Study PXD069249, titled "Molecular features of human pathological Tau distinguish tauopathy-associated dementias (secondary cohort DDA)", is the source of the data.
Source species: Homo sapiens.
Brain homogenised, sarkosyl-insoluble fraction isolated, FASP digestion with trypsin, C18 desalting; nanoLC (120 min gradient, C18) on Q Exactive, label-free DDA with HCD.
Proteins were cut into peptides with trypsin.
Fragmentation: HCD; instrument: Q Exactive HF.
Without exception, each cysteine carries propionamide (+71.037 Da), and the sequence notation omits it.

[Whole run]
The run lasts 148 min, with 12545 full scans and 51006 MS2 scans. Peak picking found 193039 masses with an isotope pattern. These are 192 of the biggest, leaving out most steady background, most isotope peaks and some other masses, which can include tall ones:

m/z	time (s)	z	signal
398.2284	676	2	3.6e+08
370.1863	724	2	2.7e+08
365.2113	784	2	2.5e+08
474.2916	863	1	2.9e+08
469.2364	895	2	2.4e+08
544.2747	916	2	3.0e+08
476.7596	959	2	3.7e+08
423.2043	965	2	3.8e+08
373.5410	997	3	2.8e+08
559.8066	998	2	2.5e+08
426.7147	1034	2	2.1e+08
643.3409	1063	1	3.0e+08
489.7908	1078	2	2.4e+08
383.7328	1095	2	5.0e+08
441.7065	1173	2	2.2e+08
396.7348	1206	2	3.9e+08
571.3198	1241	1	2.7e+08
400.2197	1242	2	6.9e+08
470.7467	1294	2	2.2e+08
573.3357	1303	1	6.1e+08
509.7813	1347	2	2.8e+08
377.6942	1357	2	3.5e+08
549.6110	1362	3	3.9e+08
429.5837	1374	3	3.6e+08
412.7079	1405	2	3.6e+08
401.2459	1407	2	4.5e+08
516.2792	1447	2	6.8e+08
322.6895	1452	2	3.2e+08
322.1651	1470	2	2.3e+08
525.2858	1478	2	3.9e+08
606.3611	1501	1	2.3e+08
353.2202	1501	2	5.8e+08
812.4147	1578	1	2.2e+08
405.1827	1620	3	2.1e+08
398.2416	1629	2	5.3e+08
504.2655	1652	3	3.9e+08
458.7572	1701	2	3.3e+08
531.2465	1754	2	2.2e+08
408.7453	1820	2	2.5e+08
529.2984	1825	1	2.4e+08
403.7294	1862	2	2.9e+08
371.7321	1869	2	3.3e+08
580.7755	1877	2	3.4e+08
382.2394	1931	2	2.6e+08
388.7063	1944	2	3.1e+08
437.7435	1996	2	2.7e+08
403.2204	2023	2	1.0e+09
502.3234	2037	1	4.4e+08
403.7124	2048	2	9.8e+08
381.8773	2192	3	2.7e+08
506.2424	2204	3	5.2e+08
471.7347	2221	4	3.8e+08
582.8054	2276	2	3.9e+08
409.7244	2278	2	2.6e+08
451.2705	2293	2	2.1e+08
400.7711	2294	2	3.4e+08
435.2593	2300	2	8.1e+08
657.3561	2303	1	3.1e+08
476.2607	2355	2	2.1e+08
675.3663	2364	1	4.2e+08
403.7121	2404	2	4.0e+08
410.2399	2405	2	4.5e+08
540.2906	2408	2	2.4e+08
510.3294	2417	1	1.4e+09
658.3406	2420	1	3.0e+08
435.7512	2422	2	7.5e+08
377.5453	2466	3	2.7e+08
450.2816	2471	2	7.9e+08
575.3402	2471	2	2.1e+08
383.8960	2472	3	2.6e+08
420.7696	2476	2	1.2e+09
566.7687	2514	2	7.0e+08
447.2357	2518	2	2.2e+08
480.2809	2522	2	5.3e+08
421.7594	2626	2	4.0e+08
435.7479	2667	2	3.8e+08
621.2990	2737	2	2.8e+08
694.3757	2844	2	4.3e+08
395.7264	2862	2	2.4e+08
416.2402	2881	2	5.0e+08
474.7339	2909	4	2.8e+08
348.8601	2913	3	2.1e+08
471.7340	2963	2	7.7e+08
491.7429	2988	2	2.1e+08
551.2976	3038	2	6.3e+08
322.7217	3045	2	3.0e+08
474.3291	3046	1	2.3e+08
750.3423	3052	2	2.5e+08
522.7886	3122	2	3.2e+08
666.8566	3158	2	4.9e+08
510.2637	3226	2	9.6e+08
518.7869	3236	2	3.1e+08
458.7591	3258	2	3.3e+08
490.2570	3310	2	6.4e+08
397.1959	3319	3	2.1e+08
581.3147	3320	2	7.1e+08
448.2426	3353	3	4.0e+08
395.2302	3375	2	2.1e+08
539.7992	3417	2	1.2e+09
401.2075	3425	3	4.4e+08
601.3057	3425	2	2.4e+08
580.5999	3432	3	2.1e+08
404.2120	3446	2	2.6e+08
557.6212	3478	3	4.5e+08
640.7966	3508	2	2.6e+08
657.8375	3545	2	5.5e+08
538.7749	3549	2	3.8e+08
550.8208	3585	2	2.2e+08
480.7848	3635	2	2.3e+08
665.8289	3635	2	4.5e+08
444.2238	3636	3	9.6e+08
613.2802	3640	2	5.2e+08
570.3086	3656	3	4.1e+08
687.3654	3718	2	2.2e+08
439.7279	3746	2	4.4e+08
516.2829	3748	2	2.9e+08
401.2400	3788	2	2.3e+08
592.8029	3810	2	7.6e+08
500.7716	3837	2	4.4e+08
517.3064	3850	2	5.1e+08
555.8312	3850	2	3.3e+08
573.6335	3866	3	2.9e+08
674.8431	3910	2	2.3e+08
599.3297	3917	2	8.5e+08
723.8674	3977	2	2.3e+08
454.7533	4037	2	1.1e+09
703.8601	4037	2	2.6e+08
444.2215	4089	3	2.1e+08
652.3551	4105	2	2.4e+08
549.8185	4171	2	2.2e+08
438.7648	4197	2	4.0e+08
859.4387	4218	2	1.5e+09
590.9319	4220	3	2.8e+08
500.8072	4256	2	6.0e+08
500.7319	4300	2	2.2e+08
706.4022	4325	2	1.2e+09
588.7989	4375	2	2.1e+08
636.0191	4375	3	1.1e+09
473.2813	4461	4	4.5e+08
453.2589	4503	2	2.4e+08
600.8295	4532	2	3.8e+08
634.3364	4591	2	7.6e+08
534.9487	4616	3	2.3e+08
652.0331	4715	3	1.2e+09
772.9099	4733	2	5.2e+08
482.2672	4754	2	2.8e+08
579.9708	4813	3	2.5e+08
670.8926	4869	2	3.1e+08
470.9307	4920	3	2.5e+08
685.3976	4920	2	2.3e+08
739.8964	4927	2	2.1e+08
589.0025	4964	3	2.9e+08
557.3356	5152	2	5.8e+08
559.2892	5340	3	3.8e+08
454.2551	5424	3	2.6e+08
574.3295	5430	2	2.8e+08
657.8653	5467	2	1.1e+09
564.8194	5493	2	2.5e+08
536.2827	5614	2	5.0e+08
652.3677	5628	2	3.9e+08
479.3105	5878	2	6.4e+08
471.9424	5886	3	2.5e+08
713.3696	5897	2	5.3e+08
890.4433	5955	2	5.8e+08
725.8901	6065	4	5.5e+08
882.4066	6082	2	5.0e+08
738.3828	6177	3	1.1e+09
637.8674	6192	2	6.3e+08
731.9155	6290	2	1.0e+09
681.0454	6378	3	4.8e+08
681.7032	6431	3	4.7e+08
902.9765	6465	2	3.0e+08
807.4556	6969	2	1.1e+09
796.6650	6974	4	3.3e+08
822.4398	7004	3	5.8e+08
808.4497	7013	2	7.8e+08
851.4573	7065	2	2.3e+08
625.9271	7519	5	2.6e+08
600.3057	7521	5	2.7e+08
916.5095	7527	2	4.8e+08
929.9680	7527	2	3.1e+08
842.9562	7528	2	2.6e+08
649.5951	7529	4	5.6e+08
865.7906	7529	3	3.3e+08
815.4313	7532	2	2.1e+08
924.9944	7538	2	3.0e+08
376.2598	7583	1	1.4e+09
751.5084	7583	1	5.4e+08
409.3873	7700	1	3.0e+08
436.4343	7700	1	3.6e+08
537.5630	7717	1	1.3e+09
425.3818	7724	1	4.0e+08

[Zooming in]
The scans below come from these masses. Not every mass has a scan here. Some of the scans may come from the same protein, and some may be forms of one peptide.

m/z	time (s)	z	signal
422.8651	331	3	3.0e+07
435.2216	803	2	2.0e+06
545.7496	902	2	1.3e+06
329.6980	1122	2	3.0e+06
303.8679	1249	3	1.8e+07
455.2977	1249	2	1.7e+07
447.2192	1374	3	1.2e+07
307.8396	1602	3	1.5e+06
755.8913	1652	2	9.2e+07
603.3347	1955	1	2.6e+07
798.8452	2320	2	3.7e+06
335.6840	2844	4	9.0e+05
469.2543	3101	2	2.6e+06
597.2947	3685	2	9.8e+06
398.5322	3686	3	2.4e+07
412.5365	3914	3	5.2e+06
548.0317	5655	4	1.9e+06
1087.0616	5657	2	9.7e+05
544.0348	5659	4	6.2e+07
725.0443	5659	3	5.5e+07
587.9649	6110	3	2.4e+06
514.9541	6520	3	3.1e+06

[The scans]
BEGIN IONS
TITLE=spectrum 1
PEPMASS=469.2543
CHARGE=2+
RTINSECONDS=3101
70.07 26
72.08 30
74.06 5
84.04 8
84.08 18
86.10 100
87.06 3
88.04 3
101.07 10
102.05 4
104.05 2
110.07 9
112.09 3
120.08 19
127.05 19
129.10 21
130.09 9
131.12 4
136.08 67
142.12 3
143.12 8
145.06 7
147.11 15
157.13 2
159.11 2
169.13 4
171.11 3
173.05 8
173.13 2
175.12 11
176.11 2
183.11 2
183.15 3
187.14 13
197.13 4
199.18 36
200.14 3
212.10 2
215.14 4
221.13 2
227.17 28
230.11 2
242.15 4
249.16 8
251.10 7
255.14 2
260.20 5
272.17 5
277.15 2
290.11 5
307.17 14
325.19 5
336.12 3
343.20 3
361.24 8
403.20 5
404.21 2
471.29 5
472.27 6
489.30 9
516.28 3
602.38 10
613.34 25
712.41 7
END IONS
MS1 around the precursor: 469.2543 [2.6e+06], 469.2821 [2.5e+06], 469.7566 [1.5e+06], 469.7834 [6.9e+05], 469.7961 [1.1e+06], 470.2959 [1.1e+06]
Annotated peaks: imm. T 74.06; imm. Q-NH3 84.04; imm. K-NH3 84.08; imm. L/I 86.10; imm. D 88.04; imm. Q 101.07; y1-H2O 129.10; y1-NH3 130.09; imm. Y 136.08; a2 145.06; y1 147.11; b2 173.05; y2 260.20; int(LQT-H2O) 325.19; b3 336.12; int(LQT) 343.20; y3 361.24; y4-H2O 471.29; y4-NH3 472.27; y4 489.30; y5 602.38
Proposed sequence: GDYLQTLK
Reliability: 0.99
Alternative assignments: none in contention
Source protein: Protein tweety homolog 2 (TTYH2, Q9BSA4)

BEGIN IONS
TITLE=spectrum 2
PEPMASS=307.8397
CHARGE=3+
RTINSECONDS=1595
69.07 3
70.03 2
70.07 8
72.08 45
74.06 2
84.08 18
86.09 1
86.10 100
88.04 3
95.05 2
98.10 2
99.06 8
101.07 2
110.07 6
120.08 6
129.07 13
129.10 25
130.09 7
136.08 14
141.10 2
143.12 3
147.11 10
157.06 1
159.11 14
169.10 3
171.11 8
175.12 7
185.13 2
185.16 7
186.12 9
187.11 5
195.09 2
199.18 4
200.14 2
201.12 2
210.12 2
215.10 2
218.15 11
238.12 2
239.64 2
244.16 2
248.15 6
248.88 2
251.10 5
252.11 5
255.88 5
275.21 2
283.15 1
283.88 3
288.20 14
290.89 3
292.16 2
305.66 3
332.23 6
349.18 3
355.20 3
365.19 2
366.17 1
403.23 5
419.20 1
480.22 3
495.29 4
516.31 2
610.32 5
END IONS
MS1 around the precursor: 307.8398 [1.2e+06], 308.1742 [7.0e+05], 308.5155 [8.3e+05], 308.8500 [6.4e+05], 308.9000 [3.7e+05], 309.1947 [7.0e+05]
Annotated peaks: imm. P 70.07; y1^2 74.06; imm. K-NH3 84.08; imm. L/I 86.10; imm. D 88.04; y1-H2O 129.10; y1-NH3 130.09; imm. Y 136.08; y1 147.11; y2-H2O 200.14; y2-NH3 201.12; y2 218.15
Proposed sequence: SKIPYDAK
Reliability: 0.65
Alternative assignments: something unlisted (0.35)
Source protein: Leucine-rich repeat and coiled-coil domain-containing protein 1 (LRRCC1, Q9C099), if the peptide is right

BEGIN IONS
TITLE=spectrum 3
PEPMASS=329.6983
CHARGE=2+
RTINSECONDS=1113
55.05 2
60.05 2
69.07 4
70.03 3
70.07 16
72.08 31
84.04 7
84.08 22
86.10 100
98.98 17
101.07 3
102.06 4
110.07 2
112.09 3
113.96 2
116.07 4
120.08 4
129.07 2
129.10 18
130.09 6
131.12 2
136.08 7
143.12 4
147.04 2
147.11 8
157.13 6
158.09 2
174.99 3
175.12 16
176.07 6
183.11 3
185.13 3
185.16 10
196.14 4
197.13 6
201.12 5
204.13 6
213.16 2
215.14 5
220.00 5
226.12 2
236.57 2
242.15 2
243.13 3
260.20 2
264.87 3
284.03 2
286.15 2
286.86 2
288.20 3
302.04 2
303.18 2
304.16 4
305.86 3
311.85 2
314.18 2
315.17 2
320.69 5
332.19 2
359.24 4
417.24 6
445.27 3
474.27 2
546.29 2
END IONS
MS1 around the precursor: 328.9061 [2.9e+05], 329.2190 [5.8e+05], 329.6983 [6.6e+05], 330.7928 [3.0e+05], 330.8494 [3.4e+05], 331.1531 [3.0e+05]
Annotated peaks: imm. V 72.08; imm. K-NH3 84.08; y1-H2O 129.10; y1-NH3 130.09; a2 143.12; y1 147.11; y2 204.13; b3 242.15; precursor-H2O^2 320.69; y4 417.24
Proposed sequence: VAAVNGK
Reliability: 0.30
Alternative assignments: something unlisted (0.70)

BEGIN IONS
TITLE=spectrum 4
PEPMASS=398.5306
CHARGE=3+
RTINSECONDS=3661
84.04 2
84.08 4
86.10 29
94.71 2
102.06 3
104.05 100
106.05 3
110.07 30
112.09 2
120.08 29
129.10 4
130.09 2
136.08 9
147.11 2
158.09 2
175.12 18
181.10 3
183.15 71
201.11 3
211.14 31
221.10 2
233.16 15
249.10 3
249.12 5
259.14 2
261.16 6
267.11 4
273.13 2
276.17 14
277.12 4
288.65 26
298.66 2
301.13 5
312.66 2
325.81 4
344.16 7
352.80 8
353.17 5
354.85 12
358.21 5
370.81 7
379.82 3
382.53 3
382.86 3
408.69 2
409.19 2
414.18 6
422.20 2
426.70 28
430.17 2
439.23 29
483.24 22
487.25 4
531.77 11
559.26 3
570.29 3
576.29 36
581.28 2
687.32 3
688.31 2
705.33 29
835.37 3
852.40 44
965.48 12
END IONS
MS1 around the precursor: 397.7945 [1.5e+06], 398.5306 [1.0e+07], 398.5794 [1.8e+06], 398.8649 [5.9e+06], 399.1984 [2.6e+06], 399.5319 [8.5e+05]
Annotated peaks: imm. E-H2O 84.04; imm. L/I 86.10; imm. E 102.06; imm. M 104.05; imm. H 110.07; imm. R-NH3 112.09; imm. F 120.08; imm. Y 136.08; y1-NH3 158.09; y1 175.12; int(PL-CO) 183.15; a2 201.11; int(PL) 211.14; int(LF-CO) 233.16; int(EH-H2O) 249.10; int(FE-CO) 249.12; y2-NH3 259.14; int(LF) 261.16; int(EH) 267.11; int(HY-CO) 273.13; y2 276.17; int(FE) 277.12; y4^2 288.65; int(HY) 301.13; y5-H2O^2 344.16; y5^2 353.17; y8^3 354.85; int(PLF) 358.21; int(FEH) 414.18; y3-NH3 422.20; y6^2 426.70; int(EHY) 430.17; y3 439.23; y7^2 483.24; int(PLFE) 487.25; y8^2 531.77; y4-NH3 559.26; y4 576.29; y5-H2O 687.32; y5 705.33; y6-NH3 835.37; y6 852.40; y7 965.48
Proposed sequence: MPLFEHYTR
Reliability: 0.99
Alternative assignments: none in contention
Source protein: Cytosol aminopeptidase (LAP3, P28838)

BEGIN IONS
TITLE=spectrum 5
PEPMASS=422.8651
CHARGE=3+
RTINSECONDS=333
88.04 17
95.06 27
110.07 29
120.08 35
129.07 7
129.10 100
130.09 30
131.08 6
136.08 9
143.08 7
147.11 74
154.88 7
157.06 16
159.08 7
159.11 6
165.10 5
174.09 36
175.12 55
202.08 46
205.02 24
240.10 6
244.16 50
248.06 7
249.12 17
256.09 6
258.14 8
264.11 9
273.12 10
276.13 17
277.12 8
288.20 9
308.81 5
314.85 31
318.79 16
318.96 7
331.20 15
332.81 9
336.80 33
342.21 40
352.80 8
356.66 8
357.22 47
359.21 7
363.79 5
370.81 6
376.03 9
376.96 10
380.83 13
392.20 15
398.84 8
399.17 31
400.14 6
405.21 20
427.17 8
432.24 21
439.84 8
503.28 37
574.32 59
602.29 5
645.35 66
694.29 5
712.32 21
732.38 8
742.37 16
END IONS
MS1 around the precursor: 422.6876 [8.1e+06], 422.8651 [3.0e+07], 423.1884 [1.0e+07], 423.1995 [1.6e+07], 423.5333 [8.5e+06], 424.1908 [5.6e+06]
Annotated peaks: no ion series assigned
Proposed sequence: not identified
Several fragments fit a peptide of similar m/z: NSAAATSPK (2+), giving y1 147.11; b2 202.08; y2 244.16; b3 273.12; y3 331.20; y4 432.24; y5 503.28; y6 574.32; y7 645.35

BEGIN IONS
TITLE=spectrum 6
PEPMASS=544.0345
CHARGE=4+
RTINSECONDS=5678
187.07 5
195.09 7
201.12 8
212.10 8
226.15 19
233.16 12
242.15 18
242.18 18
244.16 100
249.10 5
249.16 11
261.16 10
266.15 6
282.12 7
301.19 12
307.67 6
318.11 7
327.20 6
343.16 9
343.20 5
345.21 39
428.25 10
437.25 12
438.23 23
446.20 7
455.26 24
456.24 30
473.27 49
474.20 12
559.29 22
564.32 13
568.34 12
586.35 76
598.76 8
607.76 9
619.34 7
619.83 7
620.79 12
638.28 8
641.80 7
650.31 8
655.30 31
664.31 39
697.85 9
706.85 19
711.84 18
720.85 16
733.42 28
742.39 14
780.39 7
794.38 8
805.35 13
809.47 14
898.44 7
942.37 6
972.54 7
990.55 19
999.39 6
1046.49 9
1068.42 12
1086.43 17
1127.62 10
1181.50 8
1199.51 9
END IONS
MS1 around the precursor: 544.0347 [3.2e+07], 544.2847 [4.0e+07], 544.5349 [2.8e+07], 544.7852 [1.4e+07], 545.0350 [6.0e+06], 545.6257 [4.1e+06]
Annotated peaks: int(GE) 187.07; int(HG) 195.09; int(SL) 201.12; y2-H2O 226.15; int(LF-CO) 233.16; int(LQ) 242.15; b2 242.18; y2 244.16; int(LF) 261.16; int(HGS) 282.12; int(GEM) 318.11; y3-H2O 327.20; int(LQT) 343.20; y3 345.21; b4 428.25; int(KGEM) 446.20; y4-H2O 455.26; y4-NH3 456.24; y4 473.27; b5 559.29; y10^2 564.32; y5-H2O 568.34; y5 586.35; y11-H2O^2 619.34; y11-NH3^2 619.83; b11^2 620.79; b12-H2O^2 655.30; b12^2 664.31; b13-H2O^2 711.84; b13^2 720.85; y6 733.42; y13^2 742.39; b14^2 794.38; b7 805.35; y9-H2O 972.54; y9 990.55; b9 1046.49; y10 1127.62
Proposed sequence: LKGEMMDLQHGSLFLQTPK
Reliability: 0.99
Alternative assignments: none in contention
Source protein: L-lactate dehydrogenase B chain (LDHB, P07195)

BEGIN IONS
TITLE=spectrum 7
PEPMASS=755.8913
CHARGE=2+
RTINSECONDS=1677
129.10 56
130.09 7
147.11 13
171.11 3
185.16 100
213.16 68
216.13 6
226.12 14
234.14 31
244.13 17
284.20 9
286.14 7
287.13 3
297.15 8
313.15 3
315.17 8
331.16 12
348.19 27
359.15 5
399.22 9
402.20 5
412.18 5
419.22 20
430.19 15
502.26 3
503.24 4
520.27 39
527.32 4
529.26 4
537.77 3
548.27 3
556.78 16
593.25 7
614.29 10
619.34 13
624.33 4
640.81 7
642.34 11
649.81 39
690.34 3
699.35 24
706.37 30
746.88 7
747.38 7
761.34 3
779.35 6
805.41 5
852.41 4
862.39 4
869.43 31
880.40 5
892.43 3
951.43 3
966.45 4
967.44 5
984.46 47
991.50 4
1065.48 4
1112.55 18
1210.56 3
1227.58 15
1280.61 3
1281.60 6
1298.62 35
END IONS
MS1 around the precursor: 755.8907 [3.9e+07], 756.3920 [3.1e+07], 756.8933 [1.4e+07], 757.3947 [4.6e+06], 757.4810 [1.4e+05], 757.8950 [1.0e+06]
Annotated peaks: y1-H2O 129.10; y1-NH3 130.09; y1 147.11; int(VA) 171.11; a2 185.16; b2 213.16; y2-H2O 216.13; y2 234.14; int(DK) 244.13; b3 284.20; int(VAD) 286.14; int(TAN) 287.13; int(ADK) 315.17; y3-NH3 331.16; y3 348.19; int(DKD) 359.15; b4 399.22; y4-NH3 402.20; y4 419.22; int(ADKD) 430.19; y5-H2O 502.26; y5-NH3 503.24; y5 520.27; b5 527.32; b10-H2O^2 537.77; y10-NH3^2 548.27; y10^2 556.78; y11^2 614.29; y6 619.34; b6-H2O 624.33; y12-H2O^2 640.81; b6 642.34; y12^2 649.81; y13-H2O^2 690.34; y13^2 699.35; y7 706.37; precursor-H2O^2 746.88; precursor-NH3^2 747.38; b7 805.41; y8-NH3 852.41; y8 869.43; b8 892.43; y9-H2O 966.45; y9-NH3 967.44; y9 984.46; b9 991.50; y10 1112.55; y11-NH3 1210.56; y11 1227.58; y12-H2O 1280.61; y12-NH3 1281.60; y12 1298.62
Proposed sequence: IVADKDYSVTANSK
Reliability: 0.99
Alternative assignments: none in contention
Source protein: L-lactate dehydrogenase B chain (LDHB, P07195)

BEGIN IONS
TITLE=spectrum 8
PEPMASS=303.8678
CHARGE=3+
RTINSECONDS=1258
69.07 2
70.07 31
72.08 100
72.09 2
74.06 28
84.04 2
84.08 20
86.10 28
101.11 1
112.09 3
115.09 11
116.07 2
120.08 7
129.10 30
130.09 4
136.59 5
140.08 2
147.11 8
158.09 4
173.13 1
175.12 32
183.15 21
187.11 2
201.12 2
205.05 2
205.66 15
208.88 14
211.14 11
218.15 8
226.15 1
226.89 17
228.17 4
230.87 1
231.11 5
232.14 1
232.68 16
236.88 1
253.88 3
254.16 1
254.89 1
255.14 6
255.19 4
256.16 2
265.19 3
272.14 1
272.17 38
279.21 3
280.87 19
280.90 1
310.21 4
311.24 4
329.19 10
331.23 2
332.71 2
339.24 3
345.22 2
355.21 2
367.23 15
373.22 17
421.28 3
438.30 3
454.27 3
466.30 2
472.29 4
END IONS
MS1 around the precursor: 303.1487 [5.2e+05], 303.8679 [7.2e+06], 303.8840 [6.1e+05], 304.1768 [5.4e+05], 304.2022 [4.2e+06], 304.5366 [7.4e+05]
Annotated peaks: imm. P 70.07; imm. V 72.08; imm. T 74.06; imm. K-NH3 84.08; imm. L/I 86.10; imm. K 101.11; imm. R-NH3 112.09; y2^2 136.59; y1-NH3 158.09; int(VT-CO) 173.13; y1 175.12; y3^2 187.11; int(VT) 201.12; b2-NH3 211.14; int(KP) 226.15; b2 228.17; y2-NH3 255.14; y2 272.17; int(PIV) 310.21; y6-H2O^2 332.71; int(KPI) 339.24; y3-H2O 355.21; y3 373.22; b4-NH3 421.28; b4 438.30; y4-H2O 454.27; y4 472.29
Proposed sequence: VKPIVTPR
Reliability: 0.99
Alternative assignments: none in contention
Source protein: Guanine deaminase (GDA, Q9Y2T3)

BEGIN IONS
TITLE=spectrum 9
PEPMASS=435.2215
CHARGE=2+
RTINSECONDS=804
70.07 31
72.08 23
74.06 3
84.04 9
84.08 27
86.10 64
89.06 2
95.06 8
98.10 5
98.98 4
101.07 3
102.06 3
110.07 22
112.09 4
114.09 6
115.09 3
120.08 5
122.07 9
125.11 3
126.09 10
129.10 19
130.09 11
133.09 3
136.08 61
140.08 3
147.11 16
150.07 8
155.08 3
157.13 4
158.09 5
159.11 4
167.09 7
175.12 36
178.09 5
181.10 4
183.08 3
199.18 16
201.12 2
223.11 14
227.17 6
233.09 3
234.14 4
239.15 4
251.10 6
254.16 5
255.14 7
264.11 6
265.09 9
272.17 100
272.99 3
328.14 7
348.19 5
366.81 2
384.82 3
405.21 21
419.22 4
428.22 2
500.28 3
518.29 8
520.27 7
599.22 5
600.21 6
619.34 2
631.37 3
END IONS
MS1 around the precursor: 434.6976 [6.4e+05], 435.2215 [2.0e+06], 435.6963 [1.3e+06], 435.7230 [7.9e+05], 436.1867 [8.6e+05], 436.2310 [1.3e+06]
Relative to scan 7, this peptide measures about 641.34 Da lighter. Recurring here: scan 7's y1, y2, y3, y4, y5 and y6. Moved by the same mass: scan 7's b8 to 251.10 (b2 here).
Annotated peaks: imm. V 72.08; imm. T 74.06; imm. K-NH3 84.08; y1-H2O 129.10; y1-NH3 130.09; imm. Y 136.08; y1 147.11; a2 223.11; b2-H2O 233.09; y2 234.14; b2 251.10; y3 348.19; y4 419.22; y5 520.27; y6 619.34
Proposed sequence: YSVTANSK
Reliability: 0.95
Alternative assignments: none in contention
Source protein: L-lactate dehydrogenase B chain (LDHB, P07195)

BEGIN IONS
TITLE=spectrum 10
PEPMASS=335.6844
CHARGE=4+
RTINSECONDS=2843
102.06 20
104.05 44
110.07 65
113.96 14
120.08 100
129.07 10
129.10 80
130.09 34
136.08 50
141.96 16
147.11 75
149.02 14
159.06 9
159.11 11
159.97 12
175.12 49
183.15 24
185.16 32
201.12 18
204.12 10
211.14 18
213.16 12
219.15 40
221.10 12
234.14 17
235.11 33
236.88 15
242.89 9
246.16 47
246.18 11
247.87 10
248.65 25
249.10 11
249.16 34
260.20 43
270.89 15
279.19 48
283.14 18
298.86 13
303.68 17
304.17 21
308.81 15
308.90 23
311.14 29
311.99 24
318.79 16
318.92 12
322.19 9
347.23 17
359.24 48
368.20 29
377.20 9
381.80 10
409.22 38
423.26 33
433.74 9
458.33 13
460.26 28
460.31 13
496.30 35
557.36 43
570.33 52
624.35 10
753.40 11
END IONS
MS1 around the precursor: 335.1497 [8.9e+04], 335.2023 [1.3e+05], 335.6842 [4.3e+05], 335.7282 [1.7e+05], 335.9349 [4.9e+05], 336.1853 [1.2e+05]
Annotated peaks: imm. E 102.06; imm. M 104.05; imm. H 110.07; y1 175.12; y2 246.16; y4^2 248.65; y5-NH3^2 304.17; int(HLA) 322.19; y3 359.24; y6-H2O^2 368.20; y6^2 377.20; y7^2 433.74; y4 496.30; y5 624.35; y6 753.40
Proposed sequence: MKVDLEQHLAR
Reliability: 0.99
Alternative assignments: none in contention
Source protein: Protein tweety homolog 2 (TTYH2, Q9BSA4)

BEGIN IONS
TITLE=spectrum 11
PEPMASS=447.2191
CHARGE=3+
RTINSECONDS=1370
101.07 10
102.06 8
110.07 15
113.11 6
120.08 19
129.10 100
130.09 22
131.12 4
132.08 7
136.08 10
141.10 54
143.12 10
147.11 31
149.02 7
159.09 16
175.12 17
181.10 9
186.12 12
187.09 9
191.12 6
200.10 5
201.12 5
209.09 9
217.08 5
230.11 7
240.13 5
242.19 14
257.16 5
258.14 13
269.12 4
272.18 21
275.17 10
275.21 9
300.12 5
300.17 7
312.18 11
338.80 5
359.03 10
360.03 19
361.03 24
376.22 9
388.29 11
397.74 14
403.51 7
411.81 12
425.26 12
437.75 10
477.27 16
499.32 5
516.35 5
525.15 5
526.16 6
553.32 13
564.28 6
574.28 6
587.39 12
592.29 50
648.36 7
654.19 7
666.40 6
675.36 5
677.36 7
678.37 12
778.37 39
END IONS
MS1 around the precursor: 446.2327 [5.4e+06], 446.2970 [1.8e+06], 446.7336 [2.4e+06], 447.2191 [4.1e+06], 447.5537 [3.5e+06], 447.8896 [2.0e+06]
Annotated peaks: imm. Q 101.07; imm. E 102.06; y1-H2O 129.10; y1-NH3 130.09; y1 147.11; b2 242.19; y2 275.21; y3 388.29; y4-NH3 499.32; y4 516.35; b4 525.15; y5 587.39; b5 654.19
Proposed sequence: LKDDEVAQLKK and an iron(III) ion in place of three protons (+52.911 Da), position not fixed by the fragments
Reliability: 0.40
Alternative assignments: something unlisted (0.60)
Source protein: L-lactate dehydrogenase B chain (LDHB, P07195), if the peptide is right

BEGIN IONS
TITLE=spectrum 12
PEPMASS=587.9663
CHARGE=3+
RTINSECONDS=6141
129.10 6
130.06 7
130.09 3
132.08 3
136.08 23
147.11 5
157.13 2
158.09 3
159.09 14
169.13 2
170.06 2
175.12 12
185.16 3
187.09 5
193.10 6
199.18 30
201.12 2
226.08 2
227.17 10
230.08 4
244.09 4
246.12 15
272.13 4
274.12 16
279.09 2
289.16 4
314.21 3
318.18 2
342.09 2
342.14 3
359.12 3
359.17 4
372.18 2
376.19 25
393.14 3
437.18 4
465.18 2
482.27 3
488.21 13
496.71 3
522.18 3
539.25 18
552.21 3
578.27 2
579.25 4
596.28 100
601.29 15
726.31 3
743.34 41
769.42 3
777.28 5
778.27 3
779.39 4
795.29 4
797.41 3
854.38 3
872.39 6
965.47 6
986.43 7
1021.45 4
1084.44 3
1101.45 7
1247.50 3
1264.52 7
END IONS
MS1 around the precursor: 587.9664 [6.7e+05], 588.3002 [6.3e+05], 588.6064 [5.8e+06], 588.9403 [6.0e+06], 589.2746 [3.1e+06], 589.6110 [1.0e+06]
Annotated peaks: y1-H2O 129.10; y1-NH3 130.09; y1 147.11; imm. W 159.09; b4 488.21; b5 601.29; a7 769.42; y6 779.39; b7 797.41; y7 965.47
Proposed sequence: RTDDIPVWDQEFLK
Reliability: 0.80
Alternative assignments: something unlisted (0.20)
Source protein: S-phase kinase-associated protein 1 (SKP1, P63208), if the peptide is right
Another precursor seems to contribute: LISWYDNEFGYSNR (3+), giving y1 175.12; b2 227.17; y2 289.16; b3 314.21; y3 376.19; y4 539.25; y5 596.28; y6 743.34; y7 872.39; y8 986.43; b8 1021.45; y9 1101.45; y10 1264.52

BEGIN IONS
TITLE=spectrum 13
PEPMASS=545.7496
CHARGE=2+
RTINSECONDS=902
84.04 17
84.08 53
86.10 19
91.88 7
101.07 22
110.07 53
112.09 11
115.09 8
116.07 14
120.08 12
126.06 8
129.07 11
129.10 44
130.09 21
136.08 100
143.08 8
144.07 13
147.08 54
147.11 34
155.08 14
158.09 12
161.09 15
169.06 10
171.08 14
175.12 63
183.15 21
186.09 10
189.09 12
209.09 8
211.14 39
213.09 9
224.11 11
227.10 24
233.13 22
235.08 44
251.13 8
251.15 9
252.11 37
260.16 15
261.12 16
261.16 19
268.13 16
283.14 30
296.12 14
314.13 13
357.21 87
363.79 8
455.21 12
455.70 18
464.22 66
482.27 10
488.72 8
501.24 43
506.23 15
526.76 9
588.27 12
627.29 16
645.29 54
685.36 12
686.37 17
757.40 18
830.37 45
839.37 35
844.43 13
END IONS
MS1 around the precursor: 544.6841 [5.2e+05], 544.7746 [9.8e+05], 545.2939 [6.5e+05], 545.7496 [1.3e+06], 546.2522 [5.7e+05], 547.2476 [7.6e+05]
Annotated peaks: imm. Q-NH3 84.04; imm. Q 101.07; imm. R-NH3 112.09; imm. Y 136.08; y1-NH3 158.09; y1 175.12; a2 233.13; y5^2 251.13; b2 261.12; int(PGQ) 283.14; y10-H2O^2 455.21; y10-NH3^2 455.70; y10^2 464.22; y5 501.24; y6 588.27; y7-H2O 627.29; y7 645.29; y9 830.37
Proposed sequence: YPGQGSPGGN(deam)R
Reliability: 0.95
Alternative assignments: none in contention
Source protein: Major prion protein (PRNP, P04156)

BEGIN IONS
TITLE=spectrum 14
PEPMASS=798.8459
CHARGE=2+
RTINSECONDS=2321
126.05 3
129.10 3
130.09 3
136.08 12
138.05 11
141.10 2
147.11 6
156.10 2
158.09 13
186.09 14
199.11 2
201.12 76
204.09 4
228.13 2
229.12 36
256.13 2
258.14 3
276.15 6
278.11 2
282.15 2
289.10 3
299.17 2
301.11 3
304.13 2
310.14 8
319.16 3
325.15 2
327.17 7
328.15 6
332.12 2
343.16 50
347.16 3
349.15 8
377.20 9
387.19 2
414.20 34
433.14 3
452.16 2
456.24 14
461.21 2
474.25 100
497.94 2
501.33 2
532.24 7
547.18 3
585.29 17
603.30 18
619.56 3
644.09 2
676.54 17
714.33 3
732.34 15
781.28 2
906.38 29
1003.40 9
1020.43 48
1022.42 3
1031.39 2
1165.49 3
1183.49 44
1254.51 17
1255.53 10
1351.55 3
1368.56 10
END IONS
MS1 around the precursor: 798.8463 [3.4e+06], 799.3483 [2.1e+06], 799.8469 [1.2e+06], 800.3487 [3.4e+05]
Annotated peaks: y1-H2O 129.10; y1-NH3 130.09; imm. Y 136.08; y1 147.11; int(NA-CO) 158.09; int(NA) 186.09; int(PT) 199.11; a2 201.12; int(IN) 228.13; b2 229.12; y2-H2O 258.14; y2 276.15; int(YN) 278.11; int(NC) 289.10; int(INA) 299.17; int(EPT-H2O) 310.14; b3-H2O 325.15; int(EPT) 328.15; b3 343.16; int(NAY) 349.15; y3 377.20; b4 414.20; int(CEE) 433.14; int(YNC) 452.16; y4-H2O 456.24; y4 474.25; y5-H2O 585.29; y5 603.30; y6-H2O 714.33; y6 732.34; y7 906.38; y8-NH3 1003.40; y8 1020.43; y9 1183.49; y11-NH3 1351.55; y11 1368.56
Proposed sequence: DINAYNCEEPTEK
Reliability: 0.99
Alternative assignments: none in contention
Source protein: Peroxiredoxin-6 (PRDX6, P30041)

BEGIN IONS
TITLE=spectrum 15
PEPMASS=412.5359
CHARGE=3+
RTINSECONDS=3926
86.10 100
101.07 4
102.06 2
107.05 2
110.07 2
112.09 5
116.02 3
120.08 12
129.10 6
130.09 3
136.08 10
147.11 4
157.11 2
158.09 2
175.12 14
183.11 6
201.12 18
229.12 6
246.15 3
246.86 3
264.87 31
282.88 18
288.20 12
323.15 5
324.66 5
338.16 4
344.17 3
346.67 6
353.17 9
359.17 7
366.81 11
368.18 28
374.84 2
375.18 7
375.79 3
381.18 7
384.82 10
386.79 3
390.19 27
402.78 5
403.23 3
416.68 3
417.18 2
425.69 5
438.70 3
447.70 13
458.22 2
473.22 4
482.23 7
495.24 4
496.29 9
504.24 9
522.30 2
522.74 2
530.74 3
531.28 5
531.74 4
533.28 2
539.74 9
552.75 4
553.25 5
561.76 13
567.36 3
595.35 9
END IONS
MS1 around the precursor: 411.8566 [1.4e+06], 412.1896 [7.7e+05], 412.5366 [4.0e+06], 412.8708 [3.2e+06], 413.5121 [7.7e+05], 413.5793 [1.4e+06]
Annotated peaks: imm. L/I 86.10; a1 102.06; imm. R-NH3 112.09; y1-H2O 157.11; y1-NH3 158.09; y1 175.12; a2 201.12; b2 229.12; y5-NH3^2 338.16; y5^2 346.67; y6-H2O^2 381.18; y6^2 390.19; y7-H2O^2 438.70; y7^2 447.70; y8-H2O^2 495.24; y8^2 504.24
Proposed sequence: EVLDSETLCR
Reliability: 0.60
Alternative assignments: TLMGQCQDLR (0.10); something unlisted (0.30)
Different peptides fit this precursor.
Source protein: Serine/threonine-protein kinase STK11 (STK11, Q15831), if the peptide is right

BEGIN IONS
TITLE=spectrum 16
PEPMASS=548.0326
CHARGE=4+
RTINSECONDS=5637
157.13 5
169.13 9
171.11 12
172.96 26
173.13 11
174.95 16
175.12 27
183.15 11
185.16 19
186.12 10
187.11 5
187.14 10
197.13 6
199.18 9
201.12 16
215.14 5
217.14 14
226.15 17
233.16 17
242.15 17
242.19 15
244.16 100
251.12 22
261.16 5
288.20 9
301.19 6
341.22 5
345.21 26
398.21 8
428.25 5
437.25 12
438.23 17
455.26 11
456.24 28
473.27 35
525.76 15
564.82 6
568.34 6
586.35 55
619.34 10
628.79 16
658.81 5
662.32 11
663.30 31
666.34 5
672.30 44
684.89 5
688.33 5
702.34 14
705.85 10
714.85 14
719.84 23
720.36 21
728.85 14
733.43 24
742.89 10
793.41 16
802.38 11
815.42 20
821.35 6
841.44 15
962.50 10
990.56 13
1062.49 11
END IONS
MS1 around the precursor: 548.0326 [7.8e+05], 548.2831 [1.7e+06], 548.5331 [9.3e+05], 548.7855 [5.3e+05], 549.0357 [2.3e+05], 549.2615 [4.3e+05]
Relative to scan 6, this peptide measures about 15.99 Da heavier. Recurring here: scan 6's b2, b4, y2, y3, y4, y5, y6 and y9. Moved by the same mass, divided by the ion's charge: that scan's b7 to 821.35, b9 to 1062.49, b11^2 to 628.79, b12^2 to 672.30, b13^2 to 728.85.
Annotated peaks: int(SL-CO) 173.13; int(KG) 186.12; int(SL) 201.12; y2-H2O 226.15; int(LF-CO) 233.16; int(LQ) 242.15; b2 242.19; y2 244.16; int(LF) 261.16; y3 345.21; b4 428.25; y4-H2O 455.26; y4-NH3 456.24; y4 473.27; y5-H2O 568.34; y5 586.35; y11-H2O^2 619.34; b11^2 628.79; b12-H2O^2 663.30; b12^2 672.30; y12^2 684.89; b13-H2O^2 719.84; b13^2 728.85; y6 733.43; b14^2 802.38; b7 821.35; y9 990.56; b9 1062.49
Proposed sequence: LKGEMM(ox)DLQHGSLFLQTPK
Reliability: 0.60
Alternative assignments: LKGEM(ox)MDLQHGSLFLQTPK (0.40)
Positional isomers that this scan does not fully resolve.
Source protein: L-lactate dehydrogenase B chain (LDHB, P07195)

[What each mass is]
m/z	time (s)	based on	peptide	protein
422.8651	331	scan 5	unknown	-
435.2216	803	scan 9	YSVTANSK	LDHB
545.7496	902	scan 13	YPGQGSPGGN(deam)R	PRNP
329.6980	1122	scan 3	VAAVNGK (only a guess)	-
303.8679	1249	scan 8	VKPIVTPR	GDA
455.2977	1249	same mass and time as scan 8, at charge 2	VKPIVTPR	GDA
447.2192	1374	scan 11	LKDDEVAQLKK with an iron(III) ion in place of three protons (+52.911 Da) (unlocalised) (only a guess)	LDHB, if the peptide is right
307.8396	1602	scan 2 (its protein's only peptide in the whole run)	SKIPYDAK (uncertain)	LRRCC1, if the peptide is right (rests on one peptide)
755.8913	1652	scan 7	IVADKDYSVTANSK	LDHB
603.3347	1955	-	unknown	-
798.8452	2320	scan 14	DINAYNCEEPTEK	PRDX6
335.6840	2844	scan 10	MKVDLEQHLAR	TTYH2
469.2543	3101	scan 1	GDYLQTLK	TTYH2
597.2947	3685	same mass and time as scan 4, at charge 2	MPLFEHYTR	LAP3
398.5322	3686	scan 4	MPLFEHYTR	LAP3
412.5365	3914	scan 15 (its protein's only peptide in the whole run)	EVLDSETLCR (uncertain)	STK11, if the peptide is right (rests on one peptide)
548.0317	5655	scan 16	LKGEMM(ox)DLQHGSLFLQTPK (site uncertain)	LDHB
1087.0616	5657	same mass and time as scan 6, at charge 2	LKGEMMDLQHGSLFLQTPK	LDHB
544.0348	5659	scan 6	LKGEMMDLQHGSLFLQTPK	LDHB
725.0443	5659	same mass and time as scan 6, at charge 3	LKGEMMDLQHGSLFLQTPK	LDHB
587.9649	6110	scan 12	RTDDIPVWDQEFLK (uncertain)	SKP1, if the peptide is right
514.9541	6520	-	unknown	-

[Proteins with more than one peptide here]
- Scans 1 and 10: 2 peptides of Protein tweety homolog 2 (TTYH2, Q9BSA4). These scans cover residues 146-156 and 165-172 of its 534 residues.
- Scans 6, 7, 9 and 16: 3 peptides of L-lactate dehydrogenase B chain (LDHB, P07195). These scans cover residues 59-91 of its 334 residues. Scan 11 may belong here too.